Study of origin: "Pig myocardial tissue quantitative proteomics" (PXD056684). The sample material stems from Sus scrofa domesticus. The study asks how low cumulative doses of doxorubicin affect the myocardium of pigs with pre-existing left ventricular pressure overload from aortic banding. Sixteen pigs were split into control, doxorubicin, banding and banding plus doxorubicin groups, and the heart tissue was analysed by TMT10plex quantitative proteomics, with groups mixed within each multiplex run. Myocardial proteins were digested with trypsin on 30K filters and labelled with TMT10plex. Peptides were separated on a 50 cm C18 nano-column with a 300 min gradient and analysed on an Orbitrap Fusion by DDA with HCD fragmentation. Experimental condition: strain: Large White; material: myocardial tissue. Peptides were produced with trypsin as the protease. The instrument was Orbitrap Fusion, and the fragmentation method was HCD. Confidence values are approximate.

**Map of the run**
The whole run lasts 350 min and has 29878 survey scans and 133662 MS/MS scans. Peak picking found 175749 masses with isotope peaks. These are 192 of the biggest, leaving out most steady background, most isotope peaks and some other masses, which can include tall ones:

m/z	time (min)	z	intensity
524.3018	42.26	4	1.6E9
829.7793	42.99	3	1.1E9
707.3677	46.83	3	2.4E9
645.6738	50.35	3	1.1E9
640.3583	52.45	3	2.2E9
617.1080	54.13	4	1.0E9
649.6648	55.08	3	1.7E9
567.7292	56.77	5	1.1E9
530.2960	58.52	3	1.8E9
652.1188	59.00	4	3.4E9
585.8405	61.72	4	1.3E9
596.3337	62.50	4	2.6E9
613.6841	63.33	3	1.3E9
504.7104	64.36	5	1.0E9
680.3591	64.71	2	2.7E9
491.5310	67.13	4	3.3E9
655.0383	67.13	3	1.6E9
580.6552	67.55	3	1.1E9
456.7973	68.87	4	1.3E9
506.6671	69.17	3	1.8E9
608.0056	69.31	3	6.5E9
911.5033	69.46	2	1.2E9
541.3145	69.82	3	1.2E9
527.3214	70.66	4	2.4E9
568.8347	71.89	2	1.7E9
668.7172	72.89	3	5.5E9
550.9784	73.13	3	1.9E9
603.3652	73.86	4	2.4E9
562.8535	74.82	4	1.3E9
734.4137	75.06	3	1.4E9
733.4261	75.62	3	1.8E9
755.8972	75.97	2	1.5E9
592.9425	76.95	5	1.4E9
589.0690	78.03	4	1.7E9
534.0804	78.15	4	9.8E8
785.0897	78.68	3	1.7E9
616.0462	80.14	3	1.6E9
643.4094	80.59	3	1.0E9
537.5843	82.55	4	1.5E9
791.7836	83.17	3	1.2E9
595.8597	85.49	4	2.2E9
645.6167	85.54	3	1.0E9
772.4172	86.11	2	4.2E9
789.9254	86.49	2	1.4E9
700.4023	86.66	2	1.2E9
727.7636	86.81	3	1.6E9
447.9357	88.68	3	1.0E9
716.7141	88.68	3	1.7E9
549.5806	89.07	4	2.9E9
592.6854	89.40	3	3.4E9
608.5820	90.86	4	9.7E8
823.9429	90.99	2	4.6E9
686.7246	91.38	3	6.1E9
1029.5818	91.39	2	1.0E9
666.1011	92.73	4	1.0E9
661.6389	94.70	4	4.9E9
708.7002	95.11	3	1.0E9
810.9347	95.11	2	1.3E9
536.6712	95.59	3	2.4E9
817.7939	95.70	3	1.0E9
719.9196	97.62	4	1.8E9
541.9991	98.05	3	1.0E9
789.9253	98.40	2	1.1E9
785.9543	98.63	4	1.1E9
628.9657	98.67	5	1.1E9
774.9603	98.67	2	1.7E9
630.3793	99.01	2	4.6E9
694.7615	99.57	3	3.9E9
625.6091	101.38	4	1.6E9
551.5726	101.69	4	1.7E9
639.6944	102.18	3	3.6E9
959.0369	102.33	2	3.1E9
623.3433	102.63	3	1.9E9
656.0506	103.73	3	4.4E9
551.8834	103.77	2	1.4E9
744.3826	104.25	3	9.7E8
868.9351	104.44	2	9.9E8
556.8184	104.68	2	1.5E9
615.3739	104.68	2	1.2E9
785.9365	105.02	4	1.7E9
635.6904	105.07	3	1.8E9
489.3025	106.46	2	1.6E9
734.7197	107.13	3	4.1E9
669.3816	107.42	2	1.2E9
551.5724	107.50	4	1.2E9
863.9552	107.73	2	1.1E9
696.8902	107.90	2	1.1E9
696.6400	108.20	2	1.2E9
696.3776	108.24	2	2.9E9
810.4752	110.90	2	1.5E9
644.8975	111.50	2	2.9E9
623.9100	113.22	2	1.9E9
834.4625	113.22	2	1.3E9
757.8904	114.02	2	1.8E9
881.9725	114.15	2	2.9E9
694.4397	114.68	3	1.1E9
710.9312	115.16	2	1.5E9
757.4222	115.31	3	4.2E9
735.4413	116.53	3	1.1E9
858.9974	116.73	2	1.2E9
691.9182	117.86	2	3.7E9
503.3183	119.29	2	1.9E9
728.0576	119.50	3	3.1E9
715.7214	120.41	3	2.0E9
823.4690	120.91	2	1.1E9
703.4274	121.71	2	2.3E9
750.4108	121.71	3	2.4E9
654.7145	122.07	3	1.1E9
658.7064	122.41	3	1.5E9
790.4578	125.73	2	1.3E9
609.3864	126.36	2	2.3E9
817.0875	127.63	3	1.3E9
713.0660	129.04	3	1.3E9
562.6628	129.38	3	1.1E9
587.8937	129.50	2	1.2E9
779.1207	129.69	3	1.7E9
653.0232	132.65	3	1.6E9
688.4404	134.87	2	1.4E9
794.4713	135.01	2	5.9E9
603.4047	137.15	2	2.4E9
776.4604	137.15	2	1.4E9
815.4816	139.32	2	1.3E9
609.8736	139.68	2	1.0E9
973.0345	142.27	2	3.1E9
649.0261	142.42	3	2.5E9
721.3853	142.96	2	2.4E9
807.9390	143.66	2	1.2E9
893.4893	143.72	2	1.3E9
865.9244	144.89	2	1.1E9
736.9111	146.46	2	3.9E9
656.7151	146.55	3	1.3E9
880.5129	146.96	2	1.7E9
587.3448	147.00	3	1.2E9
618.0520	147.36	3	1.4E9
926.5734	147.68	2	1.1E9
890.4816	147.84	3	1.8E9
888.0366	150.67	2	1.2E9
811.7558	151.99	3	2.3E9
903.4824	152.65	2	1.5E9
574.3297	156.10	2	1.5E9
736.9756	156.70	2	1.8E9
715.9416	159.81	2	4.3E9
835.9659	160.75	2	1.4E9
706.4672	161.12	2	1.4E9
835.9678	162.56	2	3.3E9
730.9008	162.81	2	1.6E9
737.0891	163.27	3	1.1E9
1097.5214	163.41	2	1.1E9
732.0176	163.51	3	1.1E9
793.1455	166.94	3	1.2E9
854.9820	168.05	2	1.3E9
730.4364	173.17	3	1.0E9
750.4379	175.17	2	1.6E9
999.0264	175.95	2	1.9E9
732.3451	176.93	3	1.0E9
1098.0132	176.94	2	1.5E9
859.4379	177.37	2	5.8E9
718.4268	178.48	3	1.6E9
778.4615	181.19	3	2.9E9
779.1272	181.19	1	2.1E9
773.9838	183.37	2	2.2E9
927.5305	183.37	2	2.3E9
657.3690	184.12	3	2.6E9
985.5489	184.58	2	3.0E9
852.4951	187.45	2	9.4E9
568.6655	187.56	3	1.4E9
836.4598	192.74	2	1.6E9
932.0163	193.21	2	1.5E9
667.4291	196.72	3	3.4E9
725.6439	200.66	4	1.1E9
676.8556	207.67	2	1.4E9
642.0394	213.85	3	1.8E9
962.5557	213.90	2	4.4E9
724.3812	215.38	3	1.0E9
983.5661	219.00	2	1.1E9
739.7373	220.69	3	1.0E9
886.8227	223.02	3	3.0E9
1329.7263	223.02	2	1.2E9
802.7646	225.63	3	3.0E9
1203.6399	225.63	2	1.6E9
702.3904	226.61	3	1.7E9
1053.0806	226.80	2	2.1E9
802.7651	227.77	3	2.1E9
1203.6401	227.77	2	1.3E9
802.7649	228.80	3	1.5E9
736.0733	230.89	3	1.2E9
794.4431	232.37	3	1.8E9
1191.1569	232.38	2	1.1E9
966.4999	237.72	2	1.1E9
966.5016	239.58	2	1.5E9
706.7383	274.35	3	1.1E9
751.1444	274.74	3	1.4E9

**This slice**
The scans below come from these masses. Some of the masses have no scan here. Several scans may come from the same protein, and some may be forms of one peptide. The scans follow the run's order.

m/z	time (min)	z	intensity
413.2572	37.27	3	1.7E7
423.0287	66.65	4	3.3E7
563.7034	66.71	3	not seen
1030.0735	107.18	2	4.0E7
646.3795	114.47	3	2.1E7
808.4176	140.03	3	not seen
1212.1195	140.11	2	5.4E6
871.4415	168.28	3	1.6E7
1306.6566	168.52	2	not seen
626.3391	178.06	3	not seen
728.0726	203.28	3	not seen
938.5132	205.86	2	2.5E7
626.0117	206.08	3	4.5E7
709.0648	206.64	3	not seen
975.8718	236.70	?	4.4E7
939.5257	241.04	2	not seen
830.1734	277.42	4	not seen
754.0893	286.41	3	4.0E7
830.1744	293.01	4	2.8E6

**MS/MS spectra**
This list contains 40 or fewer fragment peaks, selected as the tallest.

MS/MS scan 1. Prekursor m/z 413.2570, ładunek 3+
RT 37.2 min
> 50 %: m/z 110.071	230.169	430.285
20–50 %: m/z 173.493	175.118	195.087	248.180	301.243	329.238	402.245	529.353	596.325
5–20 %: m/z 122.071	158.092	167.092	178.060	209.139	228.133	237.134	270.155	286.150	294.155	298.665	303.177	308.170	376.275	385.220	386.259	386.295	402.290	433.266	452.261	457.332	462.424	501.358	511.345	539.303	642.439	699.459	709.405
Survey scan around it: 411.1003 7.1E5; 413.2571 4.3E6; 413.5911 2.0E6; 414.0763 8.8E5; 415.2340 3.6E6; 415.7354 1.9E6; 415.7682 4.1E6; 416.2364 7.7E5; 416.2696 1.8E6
Candidates:
#1 [+229.1629]-VTVLGHVQR, probability 99%
From: ATP-dependent 6-phosphofructokinase, muscle type (PFKM, Q2HYU2)
Fragment matches: 110.071 Imm-H, 430.285 b2, 230.169 whole tag, 329.238 b1, 402.245 y3, 529.353 b3, 175.118 y1, 596.325 y5, 195.087 int GH, 301.243 a1, 303.177 y2, 501.358 a3, 699.459 b5, 294.155 int GHV, 286.150 y2-NH3, 270.155 y4 2+, 209.139 int HV-CO, 167.092 int GH-CO, 402.290 a2, 642.439 b4, 539.303 y4, 158.092 y1-NH3, 308.170 int LGH, 298.665 y5 2+, 709.405 y6, 511.345 b3-H2O, 237.134 int HV, 228.133 int VQ, 385.220 y3-NH3

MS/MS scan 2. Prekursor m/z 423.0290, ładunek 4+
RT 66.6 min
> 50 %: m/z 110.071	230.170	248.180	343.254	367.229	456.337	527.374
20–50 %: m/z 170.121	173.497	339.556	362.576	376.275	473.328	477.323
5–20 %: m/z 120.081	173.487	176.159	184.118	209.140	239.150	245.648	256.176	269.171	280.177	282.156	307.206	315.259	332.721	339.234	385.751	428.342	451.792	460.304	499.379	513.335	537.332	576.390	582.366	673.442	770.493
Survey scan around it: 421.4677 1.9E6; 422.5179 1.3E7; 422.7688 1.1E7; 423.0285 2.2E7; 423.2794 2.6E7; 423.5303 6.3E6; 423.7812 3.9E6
Candidates:
#1 [+229.1629]-LLAHVRPPVTK[+229.1629], probability 99%
From: ATP-dependent 6-phosphofructokinase, muscle type (PFKM, Q2HYU2)
Fragment matches: 230.170 whole tag, 110.071 Imm-H, 343.254 b1, 527.374 b3, 456.337 b2, 376.275 y1, 477.323 y2, 339.556 b7 3+, 315.259 a1, 451.792 b6-NH3 2+, 307.206 b6 3+, 332.721 b4 2+, 770.493 y5, 513.335 y7 2+, 460.304 b6 2+, 256.176 int VR, 499.379 a3, 673.442 y4, 385.751 y5 2+, 428.342 a2, 576.390 y3

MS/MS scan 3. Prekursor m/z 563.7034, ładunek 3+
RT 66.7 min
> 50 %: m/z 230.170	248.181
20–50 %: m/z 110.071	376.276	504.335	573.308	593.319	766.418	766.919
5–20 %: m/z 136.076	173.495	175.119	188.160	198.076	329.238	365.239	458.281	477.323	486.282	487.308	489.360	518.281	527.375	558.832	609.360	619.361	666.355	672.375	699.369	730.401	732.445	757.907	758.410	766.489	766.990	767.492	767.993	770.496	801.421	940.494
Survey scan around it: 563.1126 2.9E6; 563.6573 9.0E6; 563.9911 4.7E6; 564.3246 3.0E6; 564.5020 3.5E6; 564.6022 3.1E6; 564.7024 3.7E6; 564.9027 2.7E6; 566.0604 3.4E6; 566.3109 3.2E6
The same neutral mass as scan 2, in a different charge state and at about the same time. The peaks in common include that scan's b3, y1, y2 and y5.
Candidates:
#1 [+229.1629]-LLAHVRPPVTK[+229.1629], probability 90%
From: ATP-dependent 6-phosphofructokinase, muscle type (PFKM, Q2HYU2)
Fragment matches: 230.170 whole tag, 376.276 y1, 110.071 Imm-H, 504.335 y7-H2O 2+, 770.496 y5, 477.323 y2, 527.375 b3
Probable co-eluting peptide: [+229.1629]-VEDVERLDQK[+229.1629] (3+, m/z 563.66): 458.281 b2, 573.308 b3, 619.361 y3, 672.375 b4, 732.445 y4, 801.421 b5

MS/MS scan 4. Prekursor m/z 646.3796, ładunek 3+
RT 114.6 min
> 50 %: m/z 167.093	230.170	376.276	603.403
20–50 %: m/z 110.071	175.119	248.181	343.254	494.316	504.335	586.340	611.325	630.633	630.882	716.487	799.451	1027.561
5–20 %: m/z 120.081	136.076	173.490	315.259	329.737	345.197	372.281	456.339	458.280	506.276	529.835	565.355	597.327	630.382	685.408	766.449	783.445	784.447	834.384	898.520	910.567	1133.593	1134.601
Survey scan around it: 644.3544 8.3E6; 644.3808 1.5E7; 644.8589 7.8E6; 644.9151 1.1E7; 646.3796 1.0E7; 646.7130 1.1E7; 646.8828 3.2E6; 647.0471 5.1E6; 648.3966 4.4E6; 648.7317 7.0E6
Candidates:
#1 [+229.1629]-DLQVNVEH[+57.0215]LVQK[+229.1629], probability 90%
From: ATP-dependent 6-phosphofructokinase, muscle type (PFKM, Q2HYU2)
Fragment matches: 230.170 whole tag, 376.276 y1, 603.403 y3, 1027.561 b7, 799.451 b5, 586.340 b3, 611.325 b8 2+, 504.335 y2, 716.487 y4, 110.071 Imm-H, 685.408 b4, 898.520 b6, 345.197 b1, 910.567 y5, 458.280 b2

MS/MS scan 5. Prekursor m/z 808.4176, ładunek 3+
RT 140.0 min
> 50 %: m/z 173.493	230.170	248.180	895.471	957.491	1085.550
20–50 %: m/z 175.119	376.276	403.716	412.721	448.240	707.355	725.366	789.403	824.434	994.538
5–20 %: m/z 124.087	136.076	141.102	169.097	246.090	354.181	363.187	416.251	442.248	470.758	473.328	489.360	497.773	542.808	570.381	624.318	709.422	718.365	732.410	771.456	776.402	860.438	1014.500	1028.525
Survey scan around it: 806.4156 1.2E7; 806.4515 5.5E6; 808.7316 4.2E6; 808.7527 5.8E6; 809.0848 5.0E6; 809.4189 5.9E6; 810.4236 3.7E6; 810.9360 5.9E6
Candidates:
#1 [+229.1629]-SGSYTVAVMNVGAPAAGMNAAVR, probability 99%
From: a variant or close relative of ATP-dependent 6-phosphofructokinase, muscle type (PFKM, Q2HYU2)
Fragment matches: 957.491 y10, 895.471 b7, 230.170 whole tag, 1085.550 y12, 725.366 b5, 824.434 b6, 994.538 b8, 789.403 y8, 175.119 y1, 707.355 b5-H2O, 136.076 Imm-Y, 718.365 y7, 1028.525 y11, 624.318 b4, 860.438 y9, 246.090 int MN, 169.097 int AP, 141.102 int AP-CO

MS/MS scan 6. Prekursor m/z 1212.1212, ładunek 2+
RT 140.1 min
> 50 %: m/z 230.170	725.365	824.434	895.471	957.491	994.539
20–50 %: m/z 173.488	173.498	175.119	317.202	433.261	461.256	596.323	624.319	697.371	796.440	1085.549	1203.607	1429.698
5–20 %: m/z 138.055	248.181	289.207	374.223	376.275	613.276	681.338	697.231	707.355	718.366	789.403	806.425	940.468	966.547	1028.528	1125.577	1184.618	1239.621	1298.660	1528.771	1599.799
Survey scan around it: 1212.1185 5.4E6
The same neutral mass as scan 5, at another charge and at about the same time. Shared peaks include that scan's b7, b8, y1, y7, y8, y10, y11 and y12.
Candidates:
#1 [+229.1629]-SGSYTVAVMNVGAPAAGMNAAVR, probability 99%
From: a variant or close relative of ATP-dependent 6-phosphofructokinase, muscle type (PFKM, Q2HYU2)
Fragment matches: 895.471 b7, 725.365 b5, 230.170 whole tag, 824.434 b6, 957.491 y10, 994.539 b8, 1085.549 y12, 624.319 b4, 175.119 y1, 461.256 b3, 596.323 a4, 1429.698 y15, 796.440 a6, 697.371 a5, 317.202 b1, 433.261 a3, 1203.607 precursor-NH3 2+, 806.425 b6-H2O, 1125.577 b9, 1298.660 y14, 1239.621 b10, 707.355 b5-H2O, 1184.618 y13, 718.366 y7, 374.223 b2, 289.207 a1, 1599.799 y17, 1028.528 y11, 940.468 y10-NH3, 1528.771 y16, 789.403 y8, 966.547 a8

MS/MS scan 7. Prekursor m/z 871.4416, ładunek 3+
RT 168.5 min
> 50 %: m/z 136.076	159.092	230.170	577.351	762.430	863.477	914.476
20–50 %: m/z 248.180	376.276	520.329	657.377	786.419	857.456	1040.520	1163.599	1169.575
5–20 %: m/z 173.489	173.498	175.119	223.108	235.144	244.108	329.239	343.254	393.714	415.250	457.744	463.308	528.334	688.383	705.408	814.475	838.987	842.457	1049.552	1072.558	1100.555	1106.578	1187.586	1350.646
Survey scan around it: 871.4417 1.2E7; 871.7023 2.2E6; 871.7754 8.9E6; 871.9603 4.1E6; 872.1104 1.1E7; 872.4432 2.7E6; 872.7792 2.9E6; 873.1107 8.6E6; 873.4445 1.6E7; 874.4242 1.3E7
Candidates:
#1 [+229.1629]-GQIEEAGWSYVGGWTGQGGSK[+229.1629], probability 99%
From: ATP-dependent 6-phosphofructokinase, muscle type (PFKM, Q2HYU2)
Fragment matches: 159.092 Imm-W, 577.351 y4, 914.476 b7, 762.430 y6, 230.170 whole tag, 863.477 y7, 136.076 Imm-Y, 786.419 b5, 376.276 y1, 1163.599 y10, 857.456 b6, 520.329 y3, 657.377 b4, 1169.575 b9-H2O, 1187.586 b9, 528.334 b3, 1072.558 a8, 705.408 y5, 463.308 y2, 1100.555 b8, 415.250 b2, 1106.578 y9, 244.108 int GW, 1350.646 b10, 688.383 y5-NH3, 1049.552 y8

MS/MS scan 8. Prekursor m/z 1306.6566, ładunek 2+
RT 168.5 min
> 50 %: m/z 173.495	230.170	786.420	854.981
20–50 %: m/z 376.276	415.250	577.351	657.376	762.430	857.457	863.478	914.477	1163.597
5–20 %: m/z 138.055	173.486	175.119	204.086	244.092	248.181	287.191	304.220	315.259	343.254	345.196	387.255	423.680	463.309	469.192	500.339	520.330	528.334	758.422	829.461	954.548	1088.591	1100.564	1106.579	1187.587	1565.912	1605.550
Same neutral mass as scan 7, at another charge and at about the same time. Shared peaks include that scan's y1, y2, y3, y4, y6, y7, y9 and y10.
Candidates:
#1 [+229.1629]-GQIEEAGWSYVGGWTGQGGSK[+229.1629], probability 99%
From: ATP-dependent 6-phosphofructokinase, muscle type (PFKM, Q2HYU2)
Fragment matches: 230.170 whole tag, 786.420 b5, 415.250 b2, 577.351 y4, 376.276 y1, 657.376 b4, 914.477 b7, 1163.597 y10, 857.457 b6, 863.478 y7, 762.430 y6, 528.334 b3, 500.339 a3, 758.422 a5, 829.461 a6, 387.255 a2, 520.330 y3, 1100.564 b8, 287.191 b1, 1106.579 y9, 463.309 y2, 1187.587 b9

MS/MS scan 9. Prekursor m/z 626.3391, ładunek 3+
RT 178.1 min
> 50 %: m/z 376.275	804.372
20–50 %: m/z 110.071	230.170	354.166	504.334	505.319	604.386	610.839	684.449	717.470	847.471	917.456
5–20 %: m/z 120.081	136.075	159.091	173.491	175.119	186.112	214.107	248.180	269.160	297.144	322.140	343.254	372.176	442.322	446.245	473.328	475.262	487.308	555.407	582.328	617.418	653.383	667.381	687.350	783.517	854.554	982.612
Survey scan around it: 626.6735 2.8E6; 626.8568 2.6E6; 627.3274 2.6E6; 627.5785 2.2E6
Candidates:
#1 [+229.1629]-SEWGDLLN[+0.9840]DLQK[+229.1629], probability 95%
From: ATP-dependent 6-phosphofructokinase, muscle type (PFKM, Q2HYU2)
Fragment matches: 804.372 b5, 376.275 y1, 230.170 whole tag, 504.334 y2, 917.456 b6, 847.471 y5, 617.418 y3, 487.308 y2-NH3, 446.245 b2, 159.091 Imm-W

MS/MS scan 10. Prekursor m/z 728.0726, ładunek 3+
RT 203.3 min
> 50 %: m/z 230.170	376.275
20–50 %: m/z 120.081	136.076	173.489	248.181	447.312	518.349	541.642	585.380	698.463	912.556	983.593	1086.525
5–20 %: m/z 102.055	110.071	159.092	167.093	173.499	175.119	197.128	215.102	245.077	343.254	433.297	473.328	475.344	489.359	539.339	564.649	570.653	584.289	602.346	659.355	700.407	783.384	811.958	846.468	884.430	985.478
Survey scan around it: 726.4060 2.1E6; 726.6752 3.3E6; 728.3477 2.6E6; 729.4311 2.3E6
Candidates:
#1 [+229.1629]-IIEIVDAITTTAQSH[+57.0215]QR, probability 70%
From: ATP-dependent 6-phosphofructokinase, muscle type (PFKM, Q2HYU2), if the peptide is right
Fragment matches: 230.170 whole tag, 698.463 b4, 912.556 b6, 585.380 b3, 983.593 b7, 1086.525 y9, 343.254 b1, 175.119 y1, 884.430 y7, 985.478 y8, 110.071 Imm-H, 783.384 y6, 584.289 y4, 102.055 Imm-E

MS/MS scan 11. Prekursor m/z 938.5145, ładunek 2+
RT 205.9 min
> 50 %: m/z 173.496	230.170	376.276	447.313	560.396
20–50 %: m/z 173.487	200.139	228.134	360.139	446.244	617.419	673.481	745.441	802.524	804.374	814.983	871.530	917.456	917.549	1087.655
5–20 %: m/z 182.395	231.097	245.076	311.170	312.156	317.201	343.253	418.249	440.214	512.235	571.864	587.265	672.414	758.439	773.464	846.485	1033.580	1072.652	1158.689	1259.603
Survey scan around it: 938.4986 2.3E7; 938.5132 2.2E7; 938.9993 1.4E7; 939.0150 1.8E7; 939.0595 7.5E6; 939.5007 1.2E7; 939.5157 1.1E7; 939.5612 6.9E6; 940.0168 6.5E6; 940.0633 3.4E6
Compared with scan 9, this peptide measures about 0.98 Da lighter. Recurring here: scan 9's b2, b5, b6, y1 and y3. Moved by the same mass: that scan's y5 to 846.485.
Candidates:
#1 [+229.1629]-SEWGDLLNDLQK[+229.1629], probability 99%
From: ATP-dependent 6-phosphofructokinase, muscle type (PFKM, Q2HYU2)
Fragment matches: 230.170 whole tag, 376.276 y1, 446.244 b2, 804.374 b5, 617.419 y3, 917.456 b6, 1072.652 y7, 317.201 b1, 1259.603 b9, 846.485 y5, 418.249 a2

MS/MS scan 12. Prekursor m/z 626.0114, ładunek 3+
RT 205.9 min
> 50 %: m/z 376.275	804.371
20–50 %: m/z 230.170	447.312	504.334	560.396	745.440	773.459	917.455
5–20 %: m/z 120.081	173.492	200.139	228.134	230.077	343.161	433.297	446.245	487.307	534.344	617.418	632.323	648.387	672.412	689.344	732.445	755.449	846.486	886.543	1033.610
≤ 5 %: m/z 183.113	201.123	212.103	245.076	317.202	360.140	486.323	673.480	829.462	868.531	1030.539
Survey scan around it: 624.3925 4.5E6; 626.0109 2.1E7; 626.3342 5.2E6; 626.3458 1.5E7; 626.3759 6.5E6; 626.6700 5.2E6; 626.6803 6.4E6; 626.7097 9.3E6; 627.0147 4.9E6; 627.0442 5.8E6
The same neutral mass as scan 11, in a different charge state and at about the same time. The peaks in common include that scan's b1, b2, b5, b6, y1, y3 and y5.
Candidates:
#1 [+229.1629]-SEWGDLLNDLQK[+229.1629], probability 99%
From: ATP-dependent 6-phosphofructokinase, muscle type (PFKM, Q2HYU2)
Fragment matches: 804.371 b5, 376.275 y1, 504.334 y2, 917.455 b6, 230.170 whole tag, 446.245 b2, 617.418 y3, 487.307 y2-NH3, 846.486 y5, 200.139 int LN-CO, 732.445 y4, 228.134 int LN, 689.344 b4, 230.077 int ND, 632.323 b3, 343.161 int LND, 1030.539 b7, 829.462 y5-NH3, 486.323 y2-H2O, 317.202 b1
Probable co-eluting peptide: [+229.1629]-LTLDTIFVPNTGK[+229.1629] (3+, m/z 626.38): 433.297 y2, 534.344 y3, 648.387 y4, 672.412 b4, 745.440 y5, 773.459 b5, 886.543 b6, 1033.610 b7

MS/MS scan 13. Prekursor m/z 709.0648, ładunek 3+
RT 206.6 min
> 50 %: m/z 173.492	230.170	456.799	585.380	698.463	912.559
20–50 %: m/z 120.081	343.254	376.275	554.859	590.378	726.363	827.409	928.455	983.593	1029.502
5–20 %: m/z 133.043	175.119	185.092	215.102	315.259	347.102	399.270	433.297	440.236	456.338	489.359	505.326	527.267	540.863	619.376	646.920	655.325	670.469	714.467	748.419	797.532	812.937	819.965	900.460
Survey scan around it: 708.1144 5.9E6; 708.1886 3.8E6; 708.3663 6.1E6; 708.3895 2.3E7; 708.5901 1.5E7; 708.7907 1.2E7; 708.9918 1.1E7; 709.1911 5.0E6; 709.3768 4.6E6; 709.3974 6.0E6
Candidates:
#1 [+229.1629]-IIEIVDAITTTAQSHQR, probability 99%
From: ATP-dependent 6-phosphofructokinase, muscle type (PFKM, Q2HYU2)
Fragment matches: 698.463 b4, 585.380 b3, 230.170 whole tag, 912.559 b6, 983.593 b7, 1029.502 y9, 827.409 y7, 928.455 y8, 343.254 b1, 726.363 y6, 655.325 y5, 456.338 b2, 527.267 y4, 175.119 y1, 797.532 b5, 215.102 int VD, 315.259 a1, 670.469 a4, 440.236 y3

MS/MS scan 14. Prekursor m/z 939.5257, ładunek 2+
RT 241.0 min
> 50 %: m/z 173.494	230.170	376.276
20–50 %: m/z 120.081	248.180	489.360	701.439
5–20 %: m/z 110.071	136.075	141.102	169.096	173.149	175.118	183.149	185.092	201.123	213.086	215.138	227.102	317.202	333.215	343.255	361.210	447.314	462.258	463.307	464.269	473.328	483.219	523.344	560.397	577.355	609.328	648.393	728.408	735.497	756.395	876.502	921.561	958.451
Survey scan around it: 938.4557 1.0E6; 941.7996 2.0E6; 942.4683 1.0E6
Candidates:
#1 [+229.1629]-SFLALDWDPDLK[+229.1629], probability 99%
From: Ubiquitin carboxyl-terminal hydrolase (USP15, A0A4X1W4U5)
Fragment matches: 230.170 whole tag, 376.276 y1, 701.439 y4, 489.360 y2, 120.081 Imm-F, 648.393 b4, 577.355 b3, 876.502 b6, 464.269 b2, 317.202 b1
Probable co-eluting peptide: [+229.1629]-MTFFSDGELVFK[+229.1629] (2+, m/z 940.00): 462.258 b2, 523.344 y2, 609.328 b3, 735.497 y4, 756.395 b4, 921.561 y6, 958.451 b6

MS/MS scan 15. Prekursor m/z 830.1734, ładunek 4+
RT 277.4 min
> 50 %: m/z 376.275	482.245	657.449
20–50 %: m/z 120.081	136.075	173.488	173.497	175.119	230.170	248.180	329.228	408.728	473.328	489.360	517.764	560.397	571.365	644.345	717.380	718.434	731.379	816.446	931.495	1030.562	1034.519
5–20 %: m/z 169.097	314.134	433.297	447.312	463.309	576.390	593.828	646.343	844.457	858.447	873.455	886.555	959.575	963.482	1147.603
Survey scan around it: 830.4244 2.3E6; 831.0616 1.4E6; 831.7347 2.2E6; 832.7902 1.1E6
Candidates:
#1 [+229.1629]-MGVEAVM[+15.9949]ALLEGTPDTPAC[+57.0215]VVSLSGNQAVR, probability 90%
From: ATP-dependent 6-phosphofructokinase, muscle type (PFKM, Q2HYU2)
Fragment matches: 230.170 whole tag, 816.446 b6, 731.379 y7, 931.495 y9, 717.380 b5, 175.119 y1, 1030.562 y10, 1034.519 b8, 644.345 y6, 646.343 b4, 1147.603 b9, 844.457 y8, 963.482 b7, 314.134 int TPD

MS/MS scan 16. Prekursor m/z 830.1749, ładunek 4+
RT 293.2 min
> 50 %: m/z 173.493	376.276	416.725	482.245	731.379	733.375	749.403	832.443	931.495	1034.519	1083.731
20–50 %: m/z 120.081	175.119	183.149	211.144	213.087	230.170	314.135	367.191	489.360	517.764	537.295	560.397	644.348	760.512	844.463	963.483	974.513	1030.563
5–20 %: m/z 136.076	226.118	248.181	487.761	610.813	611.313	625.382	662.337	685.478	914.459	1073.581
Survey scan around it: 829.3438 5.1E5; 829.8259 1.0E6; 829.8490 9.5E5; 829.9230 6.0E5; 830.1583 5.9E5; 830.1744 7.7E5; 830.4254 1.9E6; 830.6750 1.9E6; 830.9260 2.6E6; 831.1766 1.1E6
The same precursor as scan 15, but 16 min later. A modification may sit on another residue here, which would move the fragments between the two sites. The peaks in common include scan 15's b7, b8, y1, y6, y7, y8, y9 and y10.
Candidates:
#1 [+229.1629]-M[+15.9949]GVEAVMALLEGTPDTPAC[+57.0215]VVSLSGNQAVR, probability 90%
From: ATP-dependent 6-phosphofructokinase, muscle type (PFKM, Q2HYU2)
Fragment matches: 832.443 b6, 931.495 y9, 733.375 b5, 731.379 y7, 1034.519 b8, 1030.563 y10, 230.170 whole tag, 963.483 b7, 644.348 y6, 844.463 y8, 175.119 y1, 314.135 int TPD, 662.337 b4
Probable co-eluting peptide: [+229.1629]-IYQDPQVM[+15.9949]LAPLISIALK[+229.1629] (3+, m/z 829.83): 376.276 y1, 489.360 y2, 560.397 y3, 749.403 b4, 760.512 y5, 974.513 b6, 1073.581 b7, 1083.731 y8

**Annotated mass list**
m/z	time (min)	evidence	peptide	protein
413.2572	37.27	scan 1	[+229.1629]-VTVLGHVQR	PFKM
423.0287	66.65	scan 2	[+229.1629]-LLAHVRPPVTK[+229.1629]	PFKM
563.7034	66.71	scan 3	[+229.1629]-LLAHVRPPVTK[+229.1629]	PFKM
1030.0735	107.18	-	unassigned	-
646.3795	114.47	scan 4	[+229.1629]-DLQVNVEH[+57.0215]LVQK[+229.1629]	PFKM
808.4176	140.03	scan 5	[+229.1629]-SGSYTVAVMNVGAPAAGMNAAVR	a variant or close relative of PFKM
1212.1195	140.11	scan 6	[+229.1629]-SGSYTVAVMNVGAPAAGMNAAVR	a variant or close relative of PFKM
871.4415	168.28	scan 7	[+229.1629]-GQIEEAGWSYVGGWTGQGGSK[+229.1629]	PFKM
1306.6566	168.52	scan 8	[+229.1629]-GQIEEAGWSYVGGWTGQGGSK[+229.1629]	PFKM
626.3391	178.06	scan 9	[+229.1629]-SEWGDLLN[+0.9840]DLQK[+229.1629]	PFKM
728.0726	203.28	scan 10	[+229.1629]-IIEIVDAITTTAQSH[+57.0215]QR (uncertain)	PFKM, if the peptide is right
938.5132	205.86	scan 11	[+229.1629]-SEWGDLLNDLQK[+229.1629]	PFKM
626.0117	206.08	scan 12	[+229.1629]-SEWGDLLNDLQK[+229.1629]	PFKM
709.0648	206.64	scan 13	[+229.1629]-IIEIVDAITTTAQSHQR	PFKM
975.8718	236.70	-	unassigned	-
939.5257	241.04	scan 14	[+229.1629]-SFLALDWDPDLK[+229.1629]	USP15
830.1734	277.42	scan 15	[+229.1629]-MGVEAVM[+15.9949]ALLEGTPDTPAC[+57.0215]VVSLSGNQAVR	PFKM
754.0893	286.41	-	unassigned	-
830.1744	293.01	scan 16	[+229.1629]-M[+15.9949]GVEAVMALLEGTPDTPAC[+57.0215]VVSLSGNQAVR	PFKM

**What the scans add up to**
- Scans 1, 2, 3, 4, 5, 6, 7, 8, 9, 11, 12, 13, 15 and 16: 8 peptides of ATP-dependent 6-phosphofructokinase, muscle type (PFKM, Q2HYU2) or of its close relatives. Scan 10 may belong here too.